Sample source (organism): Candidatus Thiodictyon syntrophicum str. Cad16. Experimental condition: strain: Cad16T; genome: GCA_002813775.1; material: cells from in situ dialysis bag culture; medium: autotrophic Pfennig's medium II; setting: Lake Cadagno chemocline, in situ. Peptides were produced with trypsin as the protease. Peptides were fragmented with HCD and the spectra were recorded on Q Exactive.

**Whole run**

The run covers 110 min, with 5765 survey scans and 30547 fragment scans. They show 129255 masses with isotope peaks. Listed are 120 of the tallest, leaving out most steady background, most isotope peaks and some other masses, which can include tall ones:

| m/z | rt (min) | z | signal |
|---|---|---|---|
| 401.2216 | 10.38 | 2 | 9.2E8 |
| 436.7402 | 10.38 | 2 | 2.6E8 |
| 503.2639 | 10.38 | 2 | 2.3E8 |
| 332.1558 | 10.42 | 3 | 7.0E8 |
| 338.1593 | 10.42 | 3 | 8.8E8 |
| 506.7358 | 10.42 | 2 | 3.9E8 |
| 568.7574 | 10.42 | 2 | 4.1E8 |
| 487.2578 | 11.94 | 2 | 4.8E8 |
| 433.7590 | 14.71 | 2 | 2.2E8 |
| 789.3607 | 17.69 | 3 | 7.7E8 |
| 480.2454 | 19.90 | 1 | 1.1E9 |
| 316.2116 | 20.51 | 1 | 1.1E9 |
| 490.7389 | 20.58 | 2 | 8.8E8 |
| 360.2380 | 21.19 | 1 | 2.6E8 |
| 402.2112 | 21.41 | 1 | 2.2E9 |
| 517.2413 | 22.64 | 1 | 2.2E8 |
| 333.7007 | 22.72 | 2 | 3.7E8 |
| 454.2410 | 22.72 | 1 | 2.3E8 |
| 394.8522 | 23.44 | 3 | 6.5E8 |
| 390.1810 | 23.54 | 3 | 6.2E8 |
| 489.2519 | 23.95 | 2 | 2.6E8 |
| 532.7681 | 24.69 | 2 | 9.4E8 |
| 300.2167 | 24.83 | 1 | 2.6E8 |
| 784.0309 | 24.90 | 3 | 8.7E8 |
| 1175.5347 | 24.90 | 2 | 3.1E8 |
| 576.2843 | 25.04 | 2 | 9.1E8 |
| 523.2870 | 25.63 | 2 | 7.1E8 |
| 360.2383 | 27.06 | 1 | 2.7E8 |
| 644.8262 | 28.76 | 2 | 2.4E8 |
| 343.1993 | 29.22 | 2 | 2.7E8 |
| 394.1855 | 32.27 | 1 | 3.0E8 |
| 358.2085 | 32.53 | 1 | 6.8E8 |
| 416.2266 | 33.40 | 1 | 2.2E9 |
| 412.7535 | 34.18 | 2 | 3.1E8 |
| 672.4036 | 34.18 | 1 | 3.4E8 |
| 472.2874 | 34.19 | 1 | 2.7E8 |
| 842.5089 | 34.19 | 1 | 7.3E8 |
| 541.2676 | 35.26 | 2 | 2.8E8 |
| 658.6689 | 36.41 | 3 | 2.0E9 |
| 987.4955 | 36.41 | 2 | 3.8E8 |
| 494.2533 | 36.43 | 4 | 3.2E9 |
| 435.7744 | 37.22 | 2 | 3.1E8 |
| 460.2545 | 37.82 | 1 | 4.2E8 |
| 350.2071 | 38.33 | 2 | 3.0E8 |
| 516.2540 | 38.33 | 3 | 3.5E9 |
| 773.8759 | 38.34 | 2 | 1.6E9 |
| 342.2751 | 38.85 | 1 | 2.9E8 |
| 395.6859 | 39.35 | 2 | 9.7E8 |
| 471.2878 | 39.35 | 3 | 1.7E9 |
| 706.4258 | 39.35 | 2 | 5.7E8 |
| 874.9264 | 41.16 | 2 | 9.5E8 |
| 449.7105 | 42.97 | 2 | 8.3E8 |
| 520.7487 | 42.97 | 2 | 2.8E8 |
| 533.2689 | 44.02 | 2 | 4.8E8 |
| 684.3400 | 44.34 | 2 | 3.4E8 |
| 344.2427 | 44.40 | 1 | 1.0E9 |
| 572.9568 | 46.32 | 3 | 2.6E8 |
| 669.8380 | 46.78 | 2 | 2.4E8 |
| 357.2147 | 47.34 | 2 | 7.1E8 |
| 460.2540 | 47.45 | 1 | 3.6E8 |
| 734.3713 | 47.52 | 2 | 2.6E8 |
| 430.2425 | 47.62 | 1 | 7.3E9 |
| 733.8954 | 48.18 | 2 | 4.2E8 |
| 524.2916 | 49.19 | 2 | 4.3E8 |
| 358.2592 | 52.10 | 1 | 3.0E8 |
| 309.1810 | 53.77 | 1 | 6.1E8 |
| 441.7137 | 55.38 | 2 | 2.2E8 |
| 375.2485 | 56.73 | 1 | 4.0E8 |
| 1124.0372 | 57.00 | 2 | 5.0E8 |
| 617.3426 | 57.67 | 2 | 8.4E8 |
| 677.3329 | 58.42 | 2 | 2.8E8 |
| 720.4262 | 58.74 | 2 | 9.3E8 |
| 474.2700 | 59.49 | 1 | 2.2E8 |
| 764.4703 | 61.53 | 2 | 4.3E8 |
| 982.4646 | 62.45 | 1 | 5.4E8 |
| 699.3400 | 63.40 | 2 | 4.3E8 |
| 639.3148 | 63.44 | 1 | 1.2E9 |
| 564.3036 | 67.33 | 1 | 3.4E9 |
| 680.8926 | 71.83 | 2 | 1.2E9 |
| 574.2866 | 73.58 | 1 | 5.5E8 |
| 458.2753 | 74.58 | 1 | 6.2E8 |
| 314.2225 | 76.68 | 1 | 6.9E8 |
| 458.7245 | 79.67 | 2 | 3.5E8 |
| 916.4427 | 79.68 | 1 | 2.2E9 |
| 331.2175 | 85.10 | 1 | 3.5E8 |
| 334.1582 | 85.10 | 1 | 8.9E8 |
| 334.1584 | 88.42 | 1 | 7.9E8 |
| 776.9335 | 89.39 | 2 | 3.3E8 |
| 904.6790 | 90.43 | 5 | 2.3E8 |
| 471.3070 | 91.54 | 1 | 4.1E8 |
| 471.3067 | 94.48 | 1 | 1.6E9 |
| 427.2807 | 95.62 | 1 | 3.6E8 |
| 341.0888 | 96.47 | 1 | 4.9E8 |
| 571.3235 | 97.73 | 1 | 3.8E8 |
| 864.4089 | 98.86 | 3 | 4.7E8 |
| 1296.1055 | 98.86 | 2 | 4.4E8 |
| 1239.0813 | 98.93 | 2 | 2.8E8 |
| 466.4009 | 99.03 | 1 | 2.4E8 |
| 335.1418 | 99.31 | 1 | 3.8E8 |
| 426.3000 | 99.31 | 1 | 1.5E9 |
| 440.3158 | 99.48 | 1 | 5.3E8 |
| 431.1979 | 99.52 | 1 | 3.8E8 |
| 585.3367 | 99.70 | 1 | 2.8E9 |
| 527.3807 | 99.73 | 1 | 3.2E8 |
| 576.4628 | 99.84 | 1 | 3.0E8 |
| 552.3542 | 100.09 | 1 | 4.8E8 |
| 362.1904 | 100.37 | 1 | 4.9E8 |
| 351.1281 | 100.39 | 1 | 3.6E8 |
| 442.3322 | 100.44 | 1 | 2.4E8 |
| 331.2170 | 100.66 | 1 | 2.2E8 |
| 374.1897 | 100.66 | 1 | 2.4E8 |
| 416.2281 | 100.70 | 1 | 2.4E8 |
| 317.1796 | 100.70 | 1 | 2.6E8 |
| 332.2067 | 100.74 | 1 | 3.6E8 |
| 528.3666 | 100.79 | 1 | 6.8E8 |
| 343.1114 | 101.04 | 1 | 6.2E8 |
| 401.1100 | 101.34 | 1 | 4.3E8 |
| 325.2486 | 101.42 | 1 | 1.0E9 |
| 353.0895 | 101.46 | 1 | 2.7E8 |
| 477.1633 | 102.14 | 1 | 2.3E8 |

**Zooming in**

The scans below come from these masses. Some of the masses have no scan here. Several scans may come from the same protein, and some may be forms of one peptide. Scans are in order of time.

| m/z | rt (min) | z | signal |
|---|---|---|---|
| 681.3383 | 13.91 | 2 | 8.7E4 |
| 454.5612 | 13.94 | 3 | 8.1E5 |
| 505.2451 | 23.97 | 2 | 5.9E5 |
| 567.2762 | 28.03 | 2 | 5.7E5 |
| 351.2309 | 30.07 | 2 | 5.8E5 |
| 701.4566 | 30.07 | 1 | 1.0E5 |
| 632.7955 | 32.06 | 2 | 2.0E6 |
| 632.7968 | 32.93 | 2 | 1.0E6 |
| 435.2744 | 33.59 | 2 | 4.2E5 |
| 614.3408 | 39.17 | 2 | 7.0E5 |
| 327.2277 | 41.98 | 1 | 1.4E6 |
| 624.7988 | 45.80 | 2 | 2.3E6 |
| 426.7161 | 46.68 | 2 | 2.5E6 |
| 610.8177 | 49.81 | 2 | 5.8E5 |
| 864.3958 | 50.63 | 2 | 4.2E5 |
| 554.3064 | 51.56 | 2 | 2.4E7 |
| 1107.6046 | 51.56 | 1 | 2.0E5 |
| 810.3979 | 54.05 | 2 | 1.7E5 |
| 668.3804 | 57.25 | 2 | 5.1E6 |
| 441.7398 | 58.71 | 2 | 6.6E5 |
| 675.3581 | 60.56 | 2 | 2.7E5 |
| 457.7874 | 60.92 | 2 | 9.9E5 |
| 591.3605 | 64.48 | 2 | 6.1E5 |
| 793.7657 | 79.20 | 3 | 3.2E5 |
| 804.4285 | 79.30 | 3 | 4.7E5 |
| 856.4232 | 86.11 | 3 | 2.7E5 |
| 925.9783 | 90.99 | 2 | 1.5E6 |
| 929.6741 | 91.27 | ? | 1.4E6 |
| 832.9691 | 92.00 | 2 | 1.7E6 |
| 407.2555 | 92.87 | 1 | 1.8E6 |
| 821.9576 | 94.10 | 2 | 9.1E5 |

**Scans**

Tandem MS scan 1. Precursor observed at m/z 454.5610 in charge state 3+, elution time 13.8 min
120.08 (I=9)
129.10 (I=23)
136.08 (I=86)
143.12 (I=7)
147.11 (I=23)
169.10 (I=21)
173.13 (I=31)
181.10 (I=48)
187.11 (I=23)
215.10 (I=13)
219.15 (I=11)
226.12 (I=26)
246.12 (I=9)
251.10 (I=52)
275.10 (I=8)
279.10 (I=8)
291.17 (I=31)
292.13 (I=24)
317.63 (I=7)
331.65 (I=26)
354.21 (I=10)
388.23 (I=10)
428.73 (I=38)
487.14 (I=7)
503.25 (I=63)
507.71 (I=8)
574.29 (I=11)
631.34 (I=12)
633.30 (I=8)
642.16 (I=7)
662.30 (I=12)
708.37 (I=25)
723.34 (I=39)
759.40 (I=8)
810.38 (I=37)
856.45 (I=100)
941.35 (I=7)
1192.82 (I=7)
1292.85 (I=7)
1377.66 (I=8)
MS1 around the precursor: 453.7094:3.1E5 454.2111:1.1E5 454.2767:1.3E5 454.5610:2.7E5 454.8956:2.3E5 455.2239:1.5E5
Assignment: VDYQPQKPDGSK (99%)
What each peak is: 147.11 -> y1 +K, 291.17 -> y3 +GS, 503.25 -> y5 +PD, 631.34 -> y6 +K, 759.40 -> y7 +Q, 856.45 -> y8 +P, 428.73 -> y8(2+), 574.29 -> y10(2+) +YQ, 215.10 -> b2 +VD, 129.10 -> y1-18, 187.11 -> a2, 226.12 -> int(QP), 251.10 -> int(DY-28), 279.10 -> int(DY), 292.13 -> int(YQ), 354.21 -> int(PQK), 136.08 -> immonium Y

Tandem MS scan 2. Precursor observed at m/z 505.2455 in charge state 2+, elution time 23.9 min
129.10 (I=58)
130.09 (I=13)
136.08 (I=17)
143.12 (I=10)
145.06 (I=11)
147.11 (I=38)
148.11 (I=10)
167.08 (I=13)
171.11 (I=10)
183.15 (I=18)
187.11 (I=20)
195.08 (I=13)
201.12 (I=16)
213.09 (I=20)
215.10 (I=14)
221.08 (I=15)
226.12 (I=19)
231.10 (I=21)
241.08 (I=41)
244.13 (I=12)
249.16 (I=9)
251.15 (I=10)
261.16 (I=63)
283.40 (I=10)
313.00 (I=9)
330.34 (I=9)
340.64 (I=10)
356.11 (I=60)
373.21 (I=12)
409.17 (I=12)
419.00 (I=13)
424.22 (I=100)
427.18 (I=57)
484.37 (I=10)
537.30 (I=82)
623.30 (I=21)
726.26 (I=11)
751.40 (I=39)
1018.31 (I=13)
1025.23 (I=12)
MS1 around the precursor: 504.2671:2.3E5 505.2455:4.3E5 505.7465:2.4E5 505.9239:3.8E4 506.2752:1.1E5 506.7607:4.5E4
Assignment: EEDVIYNK (99%)
What each peak is: 147.11 -> y1 +K, 261.16 -> y2 +N, 424.22 -> y3 +Y, 537.30 -> y4 +I, 751.40 -> y6 +DV, 129.10 -> y1-18, 130.09 -> y1-17, 244.13 -> y2-17, 241.08 -> b2-18, 356.11 -> b3-18, 231.10 -> a2, 187.11 -> int(DV-28), 215.10 -> int(DV), 136.08 -> immonium Y

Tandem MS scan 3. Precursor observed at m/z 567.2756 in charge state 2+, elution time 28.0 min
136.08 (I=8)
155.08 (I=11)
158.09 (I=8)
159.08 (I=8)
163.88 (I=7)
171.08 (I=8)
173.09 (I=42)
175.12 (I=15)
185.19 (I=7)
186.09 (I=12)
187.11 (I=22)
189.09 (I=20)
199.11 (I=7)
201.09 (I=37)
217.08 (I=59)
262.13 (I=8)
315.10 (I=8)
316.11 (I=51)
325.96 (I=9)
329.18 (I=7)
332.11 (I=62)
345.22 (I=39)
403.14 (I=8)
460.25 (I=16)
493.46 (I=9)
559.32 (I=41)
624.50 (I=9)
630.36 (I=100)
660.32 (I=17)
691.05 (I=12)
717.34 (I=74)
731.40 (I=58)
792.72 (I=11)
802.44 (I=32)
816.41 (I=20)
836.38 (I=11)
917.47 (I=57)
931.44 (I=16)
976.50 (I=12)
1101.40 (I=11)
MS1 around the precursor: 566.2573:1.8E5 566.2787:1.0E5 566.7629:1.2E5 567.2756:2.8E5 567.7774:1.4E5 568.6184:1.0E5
Assignment: TDDATAVDAVR (99%)
What each peak is: 175.12 -> y1 +R, 345.22 -> y3 +AV, 460.25 -> y4 +D, 559.32 -> y5 +V, 630.36 -> y6 +A, 731.40 -> y7 +T, 802.44 -> y8 +A, 917.47 -> y9 +D, 217.08 -> b2 +TD, 332.11 -> b3 +D, 403.14 -> b4 +A, 158.09 -> y1-17, 189.09 -> a2, 155.08 -> int(AT-18), 173.09 -> int(AT)

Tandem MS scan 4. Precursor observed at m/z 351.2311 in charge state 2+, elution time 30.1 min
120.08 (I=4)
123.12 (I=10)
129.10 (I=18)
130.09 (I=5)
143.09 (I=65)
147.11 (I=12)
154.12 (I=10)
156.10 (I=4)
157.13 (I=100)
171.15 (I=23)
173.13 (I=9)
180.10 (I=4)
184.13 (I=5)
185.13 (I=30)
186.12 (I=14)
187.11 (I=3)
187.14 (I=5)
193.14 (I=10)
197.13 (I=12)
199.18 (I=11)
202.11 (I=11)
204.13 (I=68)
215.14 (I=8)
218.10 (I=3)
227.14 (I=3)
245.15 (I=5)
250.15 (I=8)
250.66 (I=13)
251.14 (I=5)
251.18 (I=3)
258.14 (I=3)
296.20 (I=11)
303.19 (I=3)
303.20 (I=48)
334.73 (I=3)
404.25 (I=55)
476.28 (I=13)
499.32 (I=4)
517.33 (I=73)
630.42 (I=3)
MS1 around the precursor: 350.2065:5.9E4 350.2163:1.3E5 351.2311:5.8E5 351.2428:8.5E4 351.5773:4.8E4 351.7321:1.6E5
Assignment: ALITVGK (99%)
What each peak is: 147.11 -> y1 +K, 204.13 -> y2 +G, 303.20 -> y3 +V, 404.25 -> y4 +T, 517.33 -> y5 +I, 630.42 -> y6 +L, 185.13 -> b2 +AL, 129.10 -> y1-18, 130.09 -> y1-17, 186.12 -> y2-18, 187.11 -> y2-17, 499.32 -> y5-18, 250.66 -> y5-17(2+), 157.13 -> a2, 187.14 -> int(IT-28), 197.13 -> int(IT-18), 215.14 -> int(IT), 258.14 -> int(TVG)

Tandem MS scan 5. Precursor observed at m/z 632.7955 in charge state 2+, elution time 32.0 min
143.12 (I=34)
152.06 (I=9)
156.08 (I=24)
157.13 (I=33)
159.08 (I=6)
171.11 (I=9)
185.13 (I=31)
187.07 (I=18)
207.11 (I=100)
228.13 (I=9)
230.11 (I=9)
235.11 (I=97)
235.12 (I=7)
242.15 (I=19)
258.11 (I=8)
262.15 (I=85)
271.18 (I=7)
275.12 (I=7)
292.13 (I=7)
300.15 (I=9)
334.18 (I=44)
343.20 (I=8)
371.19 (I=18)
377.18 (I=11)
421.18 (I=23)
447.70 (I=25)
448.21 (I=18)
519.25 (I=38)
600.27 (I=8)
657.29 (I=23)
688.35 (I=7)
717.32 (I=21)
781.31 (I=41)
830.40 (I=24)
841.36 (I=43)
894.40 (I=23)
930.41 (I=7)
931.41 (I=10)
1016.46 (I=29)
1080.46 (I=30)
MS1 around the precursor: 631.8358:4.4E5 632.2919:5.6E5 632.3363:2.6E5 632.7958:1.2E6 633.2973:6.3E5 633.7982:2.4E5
Assignment: LAGELM(ox)DAADSR (99%)
What each peak is: 262.15 -> y2 +SR, 377.18 -> y3 +D, 448.21 -> y4 +A, 519.25 -> y5 +A, 781.31 -> y7 +M(ox)D, 894.40 -> y8 +L, 447.70 -> y8(2+), 1080.46 -> y10 +GE, 185.13 -> b2 +LA, 242.15 -> b3 +G, 371.19 -> b4 +E, 717.32 -> y7-64, 830.40 -> y8-64, 1016.46 -> y10-64, 157.13 -> a2, 343.20 -> a4, 258.11 -> int(AGE), 300.15 -> int(GEL)

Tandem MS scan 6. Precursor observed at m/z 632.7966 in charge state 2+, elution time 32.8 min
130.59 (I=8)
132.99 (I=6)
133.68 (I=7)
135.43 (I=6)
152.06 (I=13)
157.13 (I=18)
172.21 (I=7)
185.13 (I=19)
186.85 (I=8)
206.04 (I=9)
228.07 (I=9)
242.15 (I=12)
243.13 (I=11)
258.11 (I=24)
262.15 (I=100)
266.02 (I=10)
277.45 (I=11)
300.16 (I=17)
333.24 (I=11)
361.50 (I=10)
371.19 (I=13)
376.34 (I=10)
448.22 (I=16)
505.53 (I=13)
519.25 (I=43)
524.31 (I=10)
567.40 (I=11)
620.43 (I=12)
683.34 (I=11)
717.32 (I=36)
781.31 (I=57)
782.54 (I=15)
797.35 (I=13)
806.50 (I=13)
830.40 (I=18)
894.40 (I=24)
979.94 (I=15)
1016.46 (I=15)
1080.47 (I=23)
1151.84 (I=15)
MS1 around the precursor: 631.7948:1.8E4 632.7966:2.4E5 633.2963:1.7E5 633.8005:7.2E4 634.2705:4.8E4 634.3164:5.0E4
The same precursor as scan 5. Recurring here: that scan's b3, b4, y2, y4, y5, y7, y8 and y10.
Assignment: LAGELM(ox)DAADSR (99%)
What each peak is: 262.15 -> y2 +SR, 448.22 -> y4 +AD, 519.25 -> y5 +A, 781.31 -> y7 +M(ox)D, 894.40 -> y8 +L, 1080.47 -> y10 +GE, 185.13 -> b2 +LA, 242.15 -> b3 +G, 371.19 -> b4 +E, 717.32 -> y7-64, 830.40 -> y8-64, 1016.46 -> y10-64, 157.13 -> a2, 243.13 -> int(EL), 258.11 -> int(AGE), 300.16 -> int(GEL)

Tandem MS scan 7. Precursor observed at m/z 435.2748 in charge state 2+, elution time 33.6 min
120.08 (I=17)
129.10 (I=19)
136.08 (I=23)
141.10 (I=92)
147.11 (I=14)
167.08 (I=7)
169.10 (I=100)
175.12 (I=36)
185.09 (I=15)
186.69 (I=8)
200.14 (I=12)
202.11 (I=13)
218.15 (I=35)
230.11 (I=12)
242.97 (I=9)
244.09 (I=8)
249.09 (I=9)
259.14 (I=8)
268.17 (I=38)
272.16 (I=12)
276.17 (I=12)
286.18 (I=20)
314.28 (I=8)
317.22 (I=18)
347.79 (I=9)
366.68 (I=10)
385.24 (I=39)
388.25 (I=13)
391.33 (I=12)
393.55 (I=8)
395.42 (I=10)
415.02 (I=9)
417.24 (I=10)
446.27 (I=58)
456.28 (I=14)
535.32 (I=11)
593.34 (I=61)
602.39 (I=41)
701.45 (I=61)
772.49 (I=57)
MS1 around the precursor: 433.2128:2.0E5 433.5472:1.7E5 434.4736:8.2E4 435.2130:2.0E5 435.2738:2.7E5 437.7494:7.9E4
Assignment: PAVTIAVAK (99%)
What each peak is: 147.11 -> y1 +K, 218.15 -> y2 +A, 317.22 -> y3 +V, 388.25 -> y4 +A, 602.39 -> y6 +TI, 701.45 -> y7 +V, 772.49 -> y8 +A, 169.10 -> b2 +PA, 268.17 -> b3 +V, 129.10 -> y1-18, 200.14 -> y2-18, 535.32 -> b6-18, 141.10 -> a2, 272.16 -> int(AVT), 286.18 -> int(TIA), 385.24 -> int(AVTI)

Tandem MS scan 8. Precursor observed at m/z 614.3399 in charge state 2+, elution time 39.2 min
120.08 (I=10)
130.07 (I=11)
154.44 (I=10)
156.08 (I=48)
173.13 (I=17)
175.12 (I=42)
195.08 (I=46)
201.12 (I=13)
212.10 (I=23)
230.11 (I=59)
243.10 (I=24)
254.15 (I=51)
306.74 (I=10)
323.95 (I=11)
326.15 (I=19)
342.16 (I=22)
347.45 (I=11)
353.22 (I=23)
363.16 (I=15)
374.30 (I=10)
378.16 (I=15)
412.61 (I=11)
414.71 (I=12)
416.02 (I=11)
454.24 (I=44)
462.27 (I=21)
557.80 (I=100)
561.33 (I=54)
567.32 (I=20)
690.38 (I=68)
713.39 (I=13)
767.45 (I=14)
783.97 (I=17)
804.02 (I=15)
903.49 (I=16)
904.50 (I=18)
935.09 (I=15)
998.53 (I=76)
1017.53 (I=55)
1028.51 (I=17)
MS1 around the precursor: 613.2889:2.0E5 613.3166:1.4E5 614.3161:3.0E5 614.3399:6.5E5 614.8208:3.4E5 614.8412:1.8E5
Assignment: IPNNVEVSVTR (98%)
What each peak is: 175.12 -> y1 +R, 462.27 -> y4 +SVT, 561.33 -> y5 +V, 690.38 -> y6 +E, 903.49 -> y8 +NV, 1017.53 -> y9 +N, 557.80 -> y10(2+) +P, 326.15 -> int(PNN), 904.50 -> y8+i

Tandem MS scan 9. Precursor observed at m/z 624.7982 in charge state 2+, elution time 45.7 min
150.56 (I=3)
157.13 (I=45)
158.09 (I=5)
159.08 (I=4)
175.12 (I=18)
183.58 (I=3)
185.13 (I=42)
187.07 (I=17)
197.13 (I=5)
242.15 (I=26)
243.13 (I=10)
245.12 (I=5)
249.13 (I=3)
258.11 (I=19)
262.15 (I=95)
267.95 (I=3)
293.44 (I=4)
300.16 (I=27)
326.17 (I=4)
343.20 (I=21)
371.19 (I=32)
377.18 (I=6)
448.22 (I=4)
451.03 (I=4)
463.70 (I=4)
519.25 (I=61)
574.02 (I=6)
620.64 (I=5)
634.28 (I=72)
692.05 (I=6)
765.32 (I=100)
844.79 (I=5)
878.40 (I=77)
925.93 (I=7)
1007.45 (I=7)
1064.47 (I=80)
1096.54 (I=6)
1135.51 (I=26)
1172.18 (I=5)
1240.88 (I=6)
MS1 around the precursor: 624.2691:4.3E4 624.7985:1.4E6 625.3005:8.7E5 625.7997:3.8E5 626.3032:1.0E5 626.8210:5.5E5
Relative to scan 5, the neutral mass is about 15.99 Da lighter. Shared peaks include scan 5's b2, b3, b4, y2, y3, y4 and y5. Shifted by that mass: that scan's y7 to 765.32, y8 to 878.40, y10 to 1064.47.
Assignment: LAGELMDAADSR (99%)
What each peak is: 175.12 -> y1 +R, 262.15 -> y2 +S, 377.18 -> y3 +D, 448.22 -> y4 +A, 519.25 -> y5 +A, 634.28 -> y6 +D, 765.32 -> y7 +M, 878.40 -> y8 +L, 1007.45 -> y9 +E, 1064.47 -> y10 +G, 1135.51 -> y11 +A, 185.13 -> b2 +LA, 242.15 -> b3 +G, 371.19 -> b4 +E, 158.09 -> y1-17, 245.12 -> y2-17, 157.13 -> a2, 343.20 -> a4, 159.08 -> int(GE-28), 187.07 -> int(GE), 243.13 -> int(EL), 258.11 -> int(AGE), 300.16 -> int(GEL)

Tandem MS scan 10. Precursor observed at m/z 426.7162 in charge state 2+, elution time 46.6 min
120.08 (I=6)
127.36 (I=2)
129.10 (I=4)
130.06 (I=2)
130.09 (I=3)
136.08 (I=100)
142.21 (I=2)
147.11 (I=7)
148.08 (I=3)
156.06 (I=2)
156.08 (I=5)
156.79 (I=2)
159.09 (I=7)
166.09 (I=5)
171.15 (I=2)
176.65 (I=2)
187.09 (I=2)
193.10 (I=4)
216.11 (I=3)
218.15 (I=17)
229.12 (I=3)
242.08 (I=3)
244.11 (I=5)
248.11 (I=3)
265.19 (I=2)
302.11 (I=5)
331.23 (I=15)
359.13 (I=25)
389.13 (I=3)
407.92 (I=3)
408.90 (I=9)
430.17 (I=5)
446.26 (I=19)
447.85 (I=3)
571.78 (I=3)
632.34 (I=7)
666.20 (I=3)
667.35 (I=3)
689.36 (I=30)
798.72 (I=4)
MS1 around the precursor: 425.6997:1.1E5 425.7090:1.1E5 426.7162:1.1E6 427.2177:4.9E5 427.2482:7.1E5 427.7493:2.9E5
Assignment: YGWDIAK (99%)
What each peak is: 147.11 -> y1 +K, 218.15 -> y2 +A, 331.23 -> y3 +I, 446.26 -> y4 +D, 632.34 -> y5 +W, 689.36 -> y6 +G, 129.10 -> y1-18, 130.09 -> y1-17, 193.10 -> a2, 216.11 -> int(GW-28), 229.12 -> int(DI), 244.11 -> int(GW), 302.11 -> int(WD), 359.13 -> int(GWD), 136.08 -> immonium Y, 159.09 -> immonium W

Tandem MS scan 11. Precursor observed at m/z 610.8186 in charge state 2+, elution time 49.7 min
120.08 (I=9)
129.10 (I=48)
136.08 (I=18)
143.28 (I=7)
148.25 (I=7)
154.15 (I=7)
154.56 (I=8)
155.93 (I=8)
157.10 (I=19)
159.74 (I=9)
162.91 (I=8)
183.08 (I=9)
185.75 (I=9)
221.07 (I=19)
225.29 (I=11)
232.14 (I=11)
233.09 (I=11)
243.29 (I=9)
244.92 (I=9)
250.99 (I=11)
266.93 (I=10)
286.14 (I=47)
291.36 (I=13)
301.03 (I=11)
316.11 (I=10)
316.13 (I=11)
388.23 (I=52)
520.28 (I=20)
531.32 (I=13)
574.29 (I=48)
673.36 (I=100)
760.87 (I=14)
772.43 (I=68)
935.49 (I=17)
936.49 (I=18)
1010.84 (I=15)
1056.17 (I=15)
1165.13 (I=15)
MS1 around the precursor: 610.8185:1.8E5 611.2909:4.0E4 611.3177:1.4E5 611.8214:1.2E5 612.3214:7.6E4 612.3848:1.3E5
Assignment: GVEYVVADVGGR (99%)
What each peak is: 232.14 -> y2 +GR, 388.23 -> y4 +VG, 574.29 -> y6 +AD, 673.36 -> y7 +V, 772.43 -> y8 +V, 935.49 -> y9 +Y, 157.10 -> b2 +GV, 286.14 -> b3 +E, 129.10 -> a2, 136.08 -> immonium Y, 936.49 -> y9+i

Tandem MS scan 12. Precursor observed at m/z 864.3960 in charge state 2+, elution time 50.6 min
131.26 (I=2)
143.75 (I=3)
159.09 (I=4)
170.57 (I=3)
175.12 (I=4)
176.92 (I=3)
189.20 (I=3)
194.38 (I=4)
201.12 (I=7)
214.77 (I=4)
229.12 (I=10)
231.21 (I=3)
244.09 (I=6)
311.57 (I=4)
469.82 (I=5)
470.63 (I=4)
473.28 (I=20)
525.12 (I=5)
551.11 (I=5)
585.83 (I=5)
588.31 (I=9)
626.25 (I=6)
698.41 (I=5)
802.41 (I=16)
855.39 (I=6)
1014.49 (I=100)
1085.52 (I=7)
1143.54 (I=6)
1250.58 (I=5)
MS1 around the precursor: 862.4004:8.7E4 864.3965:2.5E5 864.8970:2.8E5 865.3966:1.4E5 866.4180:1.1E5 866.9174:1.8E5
Assignment: DLDQNGAPDVDDGQLR (90%)
What each peak is: 175.12 -> y1 +R, 473.28 -> y4 +GQL, 588.31 -> y5 +D, 802.41 -> y7 +VD, 1014.49 -> y9 +PD, 1085.52 -> y10 +A, 229.12 -> b2 +DL, 626.25 -> b6-17, 201.12 -> a2, 855.39 -> parent-18(2+), 244.09 -> int(DQ)

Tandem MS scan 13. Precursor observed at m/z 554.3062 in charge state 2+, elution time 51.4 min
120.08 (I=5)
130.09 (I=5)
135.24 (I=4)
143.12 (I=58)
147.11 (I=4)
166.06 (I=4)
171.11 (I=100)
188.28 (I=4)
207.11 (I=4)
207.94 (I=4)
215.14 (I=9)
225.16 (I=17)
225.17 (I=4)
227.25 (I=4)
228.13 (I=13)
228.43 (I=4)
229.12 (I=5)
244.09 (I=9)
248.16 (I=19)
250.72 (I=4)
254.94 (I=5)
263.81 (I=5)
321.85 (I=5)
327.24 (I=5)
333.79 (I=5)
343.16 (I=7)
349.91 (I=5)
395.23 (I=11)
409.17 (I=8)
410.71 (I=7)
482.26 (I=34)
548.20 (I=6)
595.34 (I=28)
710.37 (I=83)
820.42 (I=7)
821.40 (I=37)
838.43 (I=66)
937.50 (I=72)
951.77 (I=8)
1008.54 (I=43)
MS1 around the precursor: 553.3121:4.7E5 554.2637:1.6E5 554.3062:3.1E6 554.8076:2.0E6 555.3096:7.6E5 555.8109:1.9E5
Assignment: VAVQDLSFTK (99%)
What each peak is: 147.11 -> y1 +K, 248.16 -> y2 +T, 395.23 -> y3 +F, 482.26 -> y4 +S, 595.34 -> y5 +L, 710.37 -> y6 +D, 838.43 -> y7 +Q, 937.50 -> y8 +V, 1008.54 -> y9 +A, 171.11 -> b2 +VA, 130.09 -> y1-17, 820.42 -> y7-18, 821.40 -> y7-17, 410.71 -> y7-18(2+), 143.12 -> a2, 228.13 -> int(VQ), 229.12 -> int(DL), 244.09 -> int(QD), 343.16 -> int(VQD), 120.08 -> immonium F

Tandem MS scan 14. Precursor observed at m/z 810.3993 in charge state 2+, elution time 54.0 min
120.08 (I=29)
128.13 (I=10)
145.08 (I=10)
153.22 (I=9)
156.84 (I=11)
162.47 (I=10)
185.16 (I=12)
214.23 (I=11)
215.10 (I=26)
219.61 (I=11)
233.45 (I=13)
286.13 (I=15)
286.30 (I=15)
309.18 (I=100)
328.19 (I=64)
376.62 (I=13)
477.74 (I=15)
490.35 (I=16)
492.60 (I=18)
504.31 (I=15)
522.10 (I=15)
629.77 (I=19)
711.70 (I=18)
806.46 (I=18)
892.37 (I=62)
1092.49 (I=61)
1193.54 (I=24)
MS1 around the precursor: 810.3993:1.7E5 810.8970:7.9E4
Assignment: DVIVTSLGTGGSGGEDR (90%)
What each peak is: 892.37 -> y10, 1092.49 -> y12 +SL, 1193.54 -> y13 +T, 215.10 -> b2 +DV, 328.19 -> b3 +I

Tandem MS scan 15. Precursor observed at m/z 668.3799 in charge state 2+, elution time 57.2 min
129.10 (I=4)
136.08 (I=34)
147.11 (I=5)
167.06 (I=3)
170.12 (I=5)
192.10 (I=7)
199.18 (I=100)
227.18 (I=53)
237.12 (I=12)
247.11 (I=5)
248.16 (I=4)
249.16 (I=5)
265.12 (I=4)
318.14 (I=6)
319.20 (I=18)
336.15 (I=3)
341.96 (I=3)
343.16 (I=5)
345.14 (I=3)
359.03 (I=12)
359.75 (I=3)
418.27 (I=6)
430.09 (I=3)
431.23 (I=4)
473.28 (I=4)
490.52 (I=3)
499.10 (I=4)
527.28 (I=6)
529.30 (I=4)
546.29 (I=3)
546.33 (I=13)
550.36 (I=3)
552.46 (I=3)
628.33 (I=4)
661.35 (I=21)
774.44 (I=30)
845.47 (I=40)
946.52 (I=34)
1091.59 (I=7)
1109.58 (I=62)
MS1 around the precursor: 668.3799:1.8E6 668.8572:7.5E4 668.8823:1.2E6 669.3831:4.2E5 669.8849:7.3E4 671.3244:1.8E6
Assignment: IIYTALDQVATK (99%)
What each peak is: 147.11 -> y1 +K, 248.16 -> y2 +T, 319.20 -> y3 +A, 418.27 -> y4 +V, 546.33 -> y5 +Q, 661.35 -> y6 +D, 774.44 -> y7 +L, 845.47 -> y8 +A, 946.52 -> y9 +T, 1109.58 -> y10 +Y, 227.18 -> b2 +II, 129.10 -> y1-18, 529.30 -> y5-17, 546.29 -> y10-18(2+), 473.28 -> b4-18, 199.18 -> a2, 237.12 -> int(YT-28), 247.11 -> int(YT-18), 265.12 -> int(YT), 318.14 -> int(YTA-18), 336.15 -> int(YTA), 343.16 -> int(DQV), 136.08 -> immonium Y

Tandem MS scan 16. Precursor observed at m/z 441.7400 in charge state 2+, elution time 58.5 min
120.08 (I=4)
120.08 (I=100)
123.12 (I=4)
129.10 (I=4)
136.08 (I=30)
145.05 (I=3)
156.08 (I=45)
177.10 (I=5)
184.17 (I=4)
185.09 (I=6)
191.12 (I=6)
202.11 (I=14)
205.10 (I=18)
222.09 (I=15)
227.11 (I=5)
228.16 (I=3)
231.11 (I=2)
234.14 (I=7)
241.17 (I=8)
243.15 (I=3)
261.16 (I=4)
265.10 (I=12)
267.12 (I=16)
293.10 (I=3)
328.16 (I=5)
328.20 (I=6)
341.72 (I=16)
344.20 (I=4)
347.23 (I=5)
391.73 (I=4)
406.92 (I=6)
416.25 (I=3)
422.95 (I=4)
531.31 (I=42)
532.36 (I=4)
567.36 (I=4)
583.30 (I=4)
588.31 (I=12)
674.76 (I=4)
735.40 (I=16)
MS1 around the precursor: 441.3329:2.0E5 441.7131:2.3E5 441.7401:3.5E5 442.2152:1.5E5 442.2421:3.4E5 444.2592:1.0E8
Assignment: FGFPSLSK (99%)
What each peak is: 234.14 -> y2 +SK, 347.23 -> y3 +L, 531.31 -> y5 +PS, 735.40 -> y7 +GF, 205.10 -> b2 +FG, 129.10 -> y1-18, 416.25 -> y4-18, 177.10 -> a2, 185.09 -> int(PS), 120.08 -> immonium F

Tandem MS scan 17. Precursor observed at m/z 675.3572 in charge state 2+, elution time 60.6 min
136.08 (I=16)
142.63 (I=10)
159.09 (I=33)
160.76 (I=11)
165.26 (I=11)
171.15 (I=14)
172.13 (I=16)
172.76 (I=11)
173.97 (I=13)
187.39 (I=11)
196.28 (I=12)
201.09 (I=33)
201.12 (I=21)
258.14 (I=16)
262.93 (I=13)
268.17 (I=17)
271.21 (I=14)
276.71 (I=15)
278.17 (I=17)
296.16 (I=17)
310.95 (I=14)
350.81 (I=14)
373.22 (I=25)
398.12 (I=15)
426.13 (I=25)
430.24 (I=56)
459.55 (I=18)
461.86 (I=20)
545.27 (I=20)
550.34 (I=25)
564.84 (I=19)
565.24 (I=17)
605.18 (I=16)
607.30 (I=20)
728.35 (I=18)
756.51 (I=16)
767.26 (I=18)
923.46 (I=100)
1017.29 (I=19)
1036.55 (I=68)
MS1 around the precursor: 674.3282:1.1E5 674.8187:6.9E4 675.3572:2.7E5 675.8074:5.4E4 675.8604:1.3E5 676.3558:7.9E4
Assignment: EALINGSDLYVR (80%)
What each peak is: 550.34 -> y4, 923.46 -> y8, 1036.55 -> y9 +I, 201.09 -> b2 +EA, 296.16 -> b3-18, 136.08 -> immonium Y

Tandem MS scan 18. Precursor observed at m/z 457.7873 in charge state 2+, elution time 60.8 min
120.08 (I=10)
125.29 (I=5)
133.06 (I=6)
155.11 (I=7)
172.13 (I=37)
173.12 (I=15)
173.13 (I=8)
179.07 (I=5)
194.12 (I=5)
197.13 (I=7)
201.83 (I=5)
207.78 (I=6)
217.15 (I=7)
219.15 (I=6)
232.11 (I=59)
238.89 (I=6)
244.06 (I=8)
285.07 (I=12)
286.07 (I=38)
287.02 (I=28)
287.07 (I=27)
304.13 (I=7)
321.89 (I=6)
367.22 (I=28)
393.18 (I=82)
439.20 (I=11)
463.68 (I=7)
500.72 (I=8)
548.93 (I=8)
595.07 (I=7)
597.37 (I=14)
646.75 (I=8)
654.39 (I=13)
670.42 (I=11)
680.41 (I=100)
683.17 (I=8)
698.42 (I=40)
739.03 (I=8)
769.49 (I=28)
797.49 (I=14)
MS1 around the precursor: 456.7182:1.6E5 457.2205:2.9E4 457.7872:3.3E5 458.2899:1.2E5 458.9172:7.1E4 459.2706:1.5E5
Assignment: VRDLLTVV (50%)
What each peak is: 217.15 -> y2 +VV, 597.37 -> b5, 698.42 -> b6 +T, 797.49 -> b7 +V, 680.41 -> b6-18, 670.42 -> a6, 769.49 -> a7

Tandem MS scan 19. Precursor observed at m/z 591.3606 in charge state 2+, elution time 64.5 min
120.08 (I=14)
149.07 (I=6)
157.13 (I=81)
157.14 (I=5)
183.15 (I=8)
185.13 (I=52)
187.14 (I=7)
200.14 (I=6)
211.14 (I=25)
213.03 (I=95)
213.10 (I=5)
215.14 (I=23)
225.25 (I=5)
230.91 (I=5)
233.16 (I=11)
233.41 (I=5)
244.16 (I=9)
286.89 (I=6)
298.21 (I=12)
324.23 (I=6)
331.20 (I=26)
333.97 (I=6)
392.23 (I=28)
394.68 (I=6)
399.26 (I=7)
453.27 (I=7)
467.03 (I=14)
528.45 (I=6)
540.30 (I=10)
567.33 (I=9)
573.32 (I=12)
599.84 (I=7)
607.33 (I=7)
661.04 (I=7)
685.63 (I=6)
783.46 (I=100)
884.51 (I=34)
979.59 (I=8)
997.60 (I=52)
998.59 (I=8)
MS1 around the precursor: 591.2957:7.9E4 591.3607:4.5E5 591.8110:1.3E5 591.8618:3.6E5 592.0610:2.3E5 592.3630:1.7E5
Assignment: AILTPLIESPK (99%)
What each peak is: 244.16 -> y2 +PK, 331.20 -> y3 +S, 573.32 -> y5 +IE, 783.46 -> y7 +PL, 392.23 -> y7(2+), 884.51 -> y8 +T, 997.60 -> y9 +L, 185.13 -> b2 +AI, 298.21 -> b3 +L, 399.26 -> b4 +T, 979.59 -> y9-18, 157.13 -> a2, 183.15 -> int(PL-28), 187.14 -> int(LT-28), 211.14 -> int(PL), 215.14 -> int(LT), 324.23 -> int(PLI), 453.27 -> int(PLIE), 540.30 -> int(PLIES)

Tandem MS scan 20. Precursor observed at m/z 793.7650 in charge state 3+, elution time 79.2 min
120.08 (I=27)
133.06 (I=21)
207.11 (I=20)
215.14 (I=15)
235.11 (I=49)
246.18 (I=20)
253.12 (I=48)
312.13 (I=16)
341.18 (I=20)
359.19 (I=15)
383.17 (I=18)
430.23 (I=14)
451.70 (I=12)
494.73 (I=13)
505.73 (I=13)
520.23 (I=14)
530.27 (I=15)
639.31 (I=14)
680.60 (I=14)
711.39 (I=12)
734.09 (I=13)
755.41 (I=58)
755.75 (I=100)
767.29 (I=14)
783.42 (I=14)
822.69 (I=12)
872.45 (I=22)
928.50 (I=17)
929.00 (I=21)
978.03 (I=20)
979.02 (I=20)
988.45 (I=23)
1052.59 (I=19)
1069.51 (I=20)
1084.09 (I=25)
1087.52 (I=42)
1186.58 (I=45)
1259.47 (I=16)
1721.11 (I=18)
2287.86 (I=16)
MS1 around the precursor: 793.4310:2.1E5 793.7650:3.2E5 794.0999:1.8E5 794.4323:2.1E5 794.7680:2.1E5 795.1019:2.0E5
Assignment: GGPPITLLEQAM(ox)DNVRPVVEVK selected as M+1 (60%)
What each peak is: 246.18 -> y2 +VK, 928.50 -> y16(2+), 979.02 -> y17(2+) +T, 1084.09 -> y19(2+) +PI, 755.41 -> y20(3+) +P, 755.75 -> y20(3+)+i, 929.00 -> y16(2+)+i

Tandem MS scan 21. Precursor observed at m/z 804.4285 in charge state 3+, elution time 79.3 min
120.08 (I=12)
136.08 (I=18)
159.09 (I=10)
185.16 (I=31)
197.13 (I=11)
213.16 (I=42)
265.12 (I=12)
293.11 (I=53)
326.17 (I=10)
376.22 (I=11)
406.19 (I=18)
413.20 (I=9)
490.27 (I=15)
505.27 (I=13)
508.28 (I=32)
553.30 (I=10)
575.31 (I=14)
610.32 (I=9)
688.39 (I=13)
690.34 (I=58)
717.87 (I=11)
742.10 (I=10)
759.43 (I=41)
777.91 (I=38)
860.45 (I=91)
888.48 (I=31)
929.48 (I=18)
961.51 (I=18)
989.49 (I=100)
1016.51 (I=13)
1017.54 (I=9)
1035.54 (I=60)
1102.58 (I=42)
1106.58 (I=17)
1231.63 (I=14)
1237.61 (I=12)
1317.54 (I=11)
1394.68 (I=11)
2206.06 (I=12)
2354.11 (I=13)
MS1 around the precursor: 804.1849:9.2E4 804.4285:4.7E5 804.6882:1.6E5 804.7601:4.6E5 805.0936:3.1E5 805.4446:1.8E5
Assignment: VGHTLPLDQVGSTAFEAINQSVK (90%)
What each peak is: 575.31 -> y5, 688.39 -> y6 +I, 759.43 -> y7 +A, 888.48 -> y8 +E, 1035.54 -> y9 +F, 1106.58 -> y10 +A, 508.28 -> b5, 961.51 -> b9, 1017.54 -> y9-18, 490.27 -> b5-18, 326.17 -> int(PLD), 553.30 -> int(PLDQV), 610.32 -> int(PLDQVG), 120.08 -> immonium F
Apparently also in the isolation window: VLYEIEGISEDLAR, charge 2, m/z 803.92; its peaks: 213.16 -> b2, 376.22 -> b3, 505.27 -> b4, 690.34 -> y6, 860.45 -> y8, 989.49 -> y9, 1102.58 -> y10, 1394.68 -> y12

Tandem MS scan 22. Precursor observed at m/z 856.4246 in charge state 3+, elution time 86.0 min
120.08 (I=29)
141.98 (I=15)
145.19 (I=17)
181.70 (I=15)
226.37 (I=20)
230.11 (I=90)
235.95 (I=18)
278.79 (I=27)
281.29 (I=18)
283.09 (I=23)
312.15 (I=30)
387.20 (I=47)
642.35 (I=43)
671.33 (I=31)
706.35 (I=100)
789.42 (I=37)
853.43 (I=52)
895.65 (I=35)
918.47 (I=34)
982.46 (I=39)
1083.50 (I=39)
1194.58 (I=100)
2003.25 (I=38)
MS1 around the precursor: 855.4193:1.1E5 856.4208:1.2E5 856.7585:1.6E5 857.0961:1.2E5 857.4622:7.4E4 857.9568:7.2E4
Assignment: SAAVAEISETDPVLTTEFGVEM(ox)VR (90%)
What each peak is: 706.35 -> y6, 853.43 -> y7 +F, 982.46 -> y8 +E, 1083.50 -> y9 +T, 230.11 -> b3 +SAA, 642.35 -> b7, 789.42 -> y7-64, 918.47 -> y8-64, 312.15 -> int(DPV), 120.08 -> immonium F

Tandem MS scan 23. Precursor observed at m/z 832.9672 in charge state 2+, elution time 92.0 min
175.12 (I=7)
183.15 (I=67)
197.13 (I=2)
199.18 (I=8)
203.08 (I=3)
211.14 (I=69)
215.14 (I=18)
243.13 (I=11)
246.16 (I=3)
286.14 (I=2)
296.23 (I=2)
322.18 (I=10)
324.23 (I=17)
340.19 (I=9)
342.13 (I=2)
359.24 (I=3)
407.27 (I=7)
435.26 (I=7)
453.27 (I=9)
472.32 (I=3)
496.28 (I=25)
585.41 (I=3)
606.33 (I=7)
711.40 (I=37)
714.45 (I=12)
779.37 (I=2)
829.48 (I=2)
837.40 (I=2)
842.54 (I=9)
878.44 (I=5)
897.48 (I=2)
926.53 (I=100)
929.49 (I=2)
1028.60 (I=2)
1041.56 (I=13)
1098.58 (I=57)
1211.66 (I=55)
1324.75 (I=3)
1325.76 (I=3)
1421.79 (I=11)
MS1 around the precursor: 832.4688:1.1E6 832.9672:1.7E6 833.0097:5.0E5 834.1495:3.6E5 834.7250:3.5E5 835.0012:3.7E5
Assignment: EIPIIGDPDEIIIAR selected as M+1 (99%)
What each peak is: 175.12 -> y1 +R, 246.16 -> y2 +A, 359.24 -> y3 +I, 472.32 -> y4 +I, 585.41 -> y5 +I, 714.45 -> y6 +E, 829.48 -> y7 +D, 926.53 -> y8 +P, 1041.56 -> y9 +D, 1098.58 -> y10 +G, 1211.66 -> y11 +I, 606.33 -> y11(2+), 1324.75 -> y12 +I, 1421.79 -> y13 +P, 711.40 -> y13(2+), 243.13 -> b2 +EI, 340.19 -> b3 +P, 453.27 -> b4 +I, 322.18 -> b3-18, 435.26 -> b4-18, 215.14 -> a2, 183.15 -> int(IP-28), 211.14 -> int(IP), 286.14 -> int(IGD), 324.23 -> int(IPI), 342.13 -> int(PDE), 496.28 -> int(PIIGD), 1325.76 -> y12+i

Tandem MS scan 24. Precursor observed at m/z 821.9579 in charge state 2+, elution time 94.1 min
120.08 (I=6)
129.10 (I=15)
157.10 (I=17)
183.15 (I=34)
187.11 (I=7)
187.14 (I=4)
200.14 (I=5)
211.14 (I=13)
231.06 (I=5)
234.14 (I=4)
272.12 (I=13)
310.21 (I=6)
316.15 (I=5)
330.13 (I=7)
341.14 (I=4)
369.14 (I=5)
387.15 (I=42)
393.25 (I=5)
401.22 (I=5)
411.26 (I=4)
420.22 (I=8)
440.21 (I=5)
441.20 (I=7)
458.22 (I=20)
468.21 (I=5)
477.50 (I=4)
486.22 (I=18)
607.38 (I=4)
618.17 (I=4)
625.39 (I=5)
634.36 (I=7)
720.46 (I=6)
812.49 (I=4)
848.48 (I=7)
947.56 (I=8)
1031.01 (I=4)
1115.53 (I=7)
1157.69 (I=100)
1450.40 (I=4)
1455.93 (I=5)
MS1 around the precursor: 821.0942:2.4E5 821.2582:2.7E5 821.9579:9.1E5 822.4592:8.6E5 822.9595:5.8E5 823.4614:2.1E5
Assignment: GVDDVPIVTLTLWSK (99%)
What each peak is: 234.14 -> y2 +SK, 420.22 -> y3 +W, 634.36 -> y5 +TL, 848.48 -> y7 +TL, 947.56 -> y8 +V, 1157.69 -> y10 +PI, 157.10 -> b2 +GV, 272.12 -> b3 +D, 387.15 -> b4 +D, 486.22 -> b5 +V, 369.14 -> b4-18, 468.21 -> b5-18, 129.10 -> a2, 458.22 -> a5, 183.15 -> int(PI-28), 211.14 -> int(PI), 231.06 -> int(DD), 310.21 -> int(VPI), 330.13 -> int(VDD), 401.22 -> int(TLW), 411.26 -> int(PIVT), 625.39 -> int(PIVTLT)

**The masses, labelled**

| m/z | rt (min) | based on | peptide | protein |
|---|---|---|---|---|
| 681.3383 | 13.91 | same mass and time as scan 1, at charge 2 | VDYQPQKPDGSK | Hcp1 family type VI secretion system effector (A0A2K8UJB8) |
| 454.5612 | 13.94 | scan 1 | VDYQPQKPDGSK | Hcp1 family type VI secretion system effector (A0A2K8UJB8) |
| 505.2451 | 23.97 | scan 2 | EEDVIYNK | Acriflavin resistance protein (A0A2K8U8Q5) |
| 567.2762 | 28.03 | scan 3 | TDDATAVDAVR | Acriflavin resistance protein (A0A2K8U8Q5) |
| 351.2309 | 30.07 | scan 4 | ALITVGK | NifX-associated nitrogen fixation protein (A0A2K8UCE8) |
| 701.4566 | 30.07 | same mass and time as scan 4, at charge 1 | ALITVGK | NifX-associated nitrogen fixation protein (A0A2K8UCE8) |
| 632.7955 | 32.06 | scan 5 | LAGELM(ox)DAADSR | rpsG |
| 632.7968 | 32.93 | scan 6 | LAGELM(ox)DAADSR | rpsG |
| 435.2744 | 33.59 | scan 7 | PAVTIAVAK | Acriflavin resistance protein (A0A2K8U8Q5) |
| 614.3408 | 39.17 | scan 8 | IPNNVEVSVTR | Acriflavin resistance protein (A0A2K8U8Q5) |
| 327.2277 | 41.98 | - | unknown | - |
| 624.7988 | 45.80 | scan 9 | LAGELMDAADSR | rpsG |
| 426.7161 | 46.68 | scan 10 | YGWDIAK | Hcp1 family type VI secretion system effector (A0A2K8UJB8) |
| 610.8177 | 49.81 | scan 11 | GVEYVVADVGGR | Acriflavin resistance protein (A0A2K8U8Q5) |
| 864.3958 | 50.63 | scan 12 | DLDQNGAPDVDDGQLR | Acriflavin resistance protein (A0A2K8U8Q5) |
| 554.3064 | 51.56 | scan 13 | VAVQDLSFTK | Hcp1 family type VI secretion system effector (A0A2K8UJB8) |
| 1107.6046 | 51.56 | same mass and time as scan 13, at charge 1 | VAVQDLSFTK | Hcp1 family type VI secretion system effector (A0A2K8UJB8) |
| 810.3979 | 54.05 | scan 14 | DVIVTSLGTGGSGGEDR | Hcp1 family type VI secretion system effector (A0A2K8UJB8) |
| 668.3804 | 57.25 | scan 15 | IIYTALDQVATK | rpsG |
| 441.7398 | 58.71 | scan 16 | FGFPSLSK | NifX-associated nitrogen fixation protein (A0A2K8UCE8) |
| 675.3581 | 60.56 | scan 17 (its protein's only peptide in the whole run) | EALINGSDLYVR (uncertain) | Uncharacterized protein (A0A2K8U224), if the peptide is right (rests on one peptide) |
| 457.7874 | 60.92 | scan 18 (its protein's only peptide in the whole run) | VRDLLTVV (uncertain) | DUF302 domain-containing protein (A0A2K8UAF1), if the peptide is right (rests on one peptide) |
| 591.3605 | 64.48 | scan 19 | AILTPLIESPK | Acriflavin resistance protein (A0A2K8U8Q5) |
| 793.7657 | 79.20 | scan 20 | GGPPITLLEQAM(ox)DNVRPVVEVK selected as M+1 (uncertain) | rpsG, if the peptide is right |
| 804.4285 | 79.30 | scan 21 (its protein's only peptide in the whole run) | VGHTLPLDQVGSTAFEAINQSVK | TonB-dependent receptor (A0A2K8U5B6) (rests on one peptide) |
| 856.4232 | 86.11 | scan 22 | SAAVAEISETDPVLTTEFGVEM(ox)VR | NifX-associated nitrogen fixation protein (A0A2K8UCE8) |
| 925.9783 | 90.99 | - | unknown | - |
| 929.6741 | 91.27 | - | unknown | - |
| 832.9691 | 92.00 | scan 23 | EIPIIGDPDEIIIAR selected as M+1 | NifX-associated nitrogen fixation protein (A0A2K8UCE8) |
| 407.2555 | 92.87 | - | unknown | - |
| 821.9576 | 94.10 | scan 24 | GVDDVPIVTLTLWSK | Acriflavin resistance protein (A0A2K8U8Q5) |

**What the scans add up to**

- Scans 1, 10, 13 and 14: 4 peptides of Hcp1 family type VI secretion system effector (THSYN_32555, A0A2K8UJB8, Candidatus Thiodictyon). These scans cover residues 51-60, 104-120, 134-145 and 152-158 of its 162 residues.
- Scans 2, 3, 7, 8, 11, 12, 19 and 24: 8 peptides of Acriflavin resistance protein (THSYN_13850, A0A2K8U8Q5, Candidatus Thiodictyon). These scans cover residues 155-185, 320-328, 353-363, 462-472, 561-571, 863-870 and 874-885 of its 1414 residues.
- Scans 4, 16, 22 and 23: 4 peptides of NifX-associated nitrogen fixation protein (THSYN_21440, A0A2K8UCE8, Candidatus Thiodictyon). These scans cover residues 2-25, 57-71, 105-111 and 125-132 of its 157 residues.
- Scans 5, 6, 9 and 15: 2 peptides of Small ribosomal subunit protein uS7 (rpsG, A0A2K8UDT4, Candidatus Thiodictyon). These scans cover residues 42-53 and 120-131 of its 156 residues. Scan 20 may belong here too.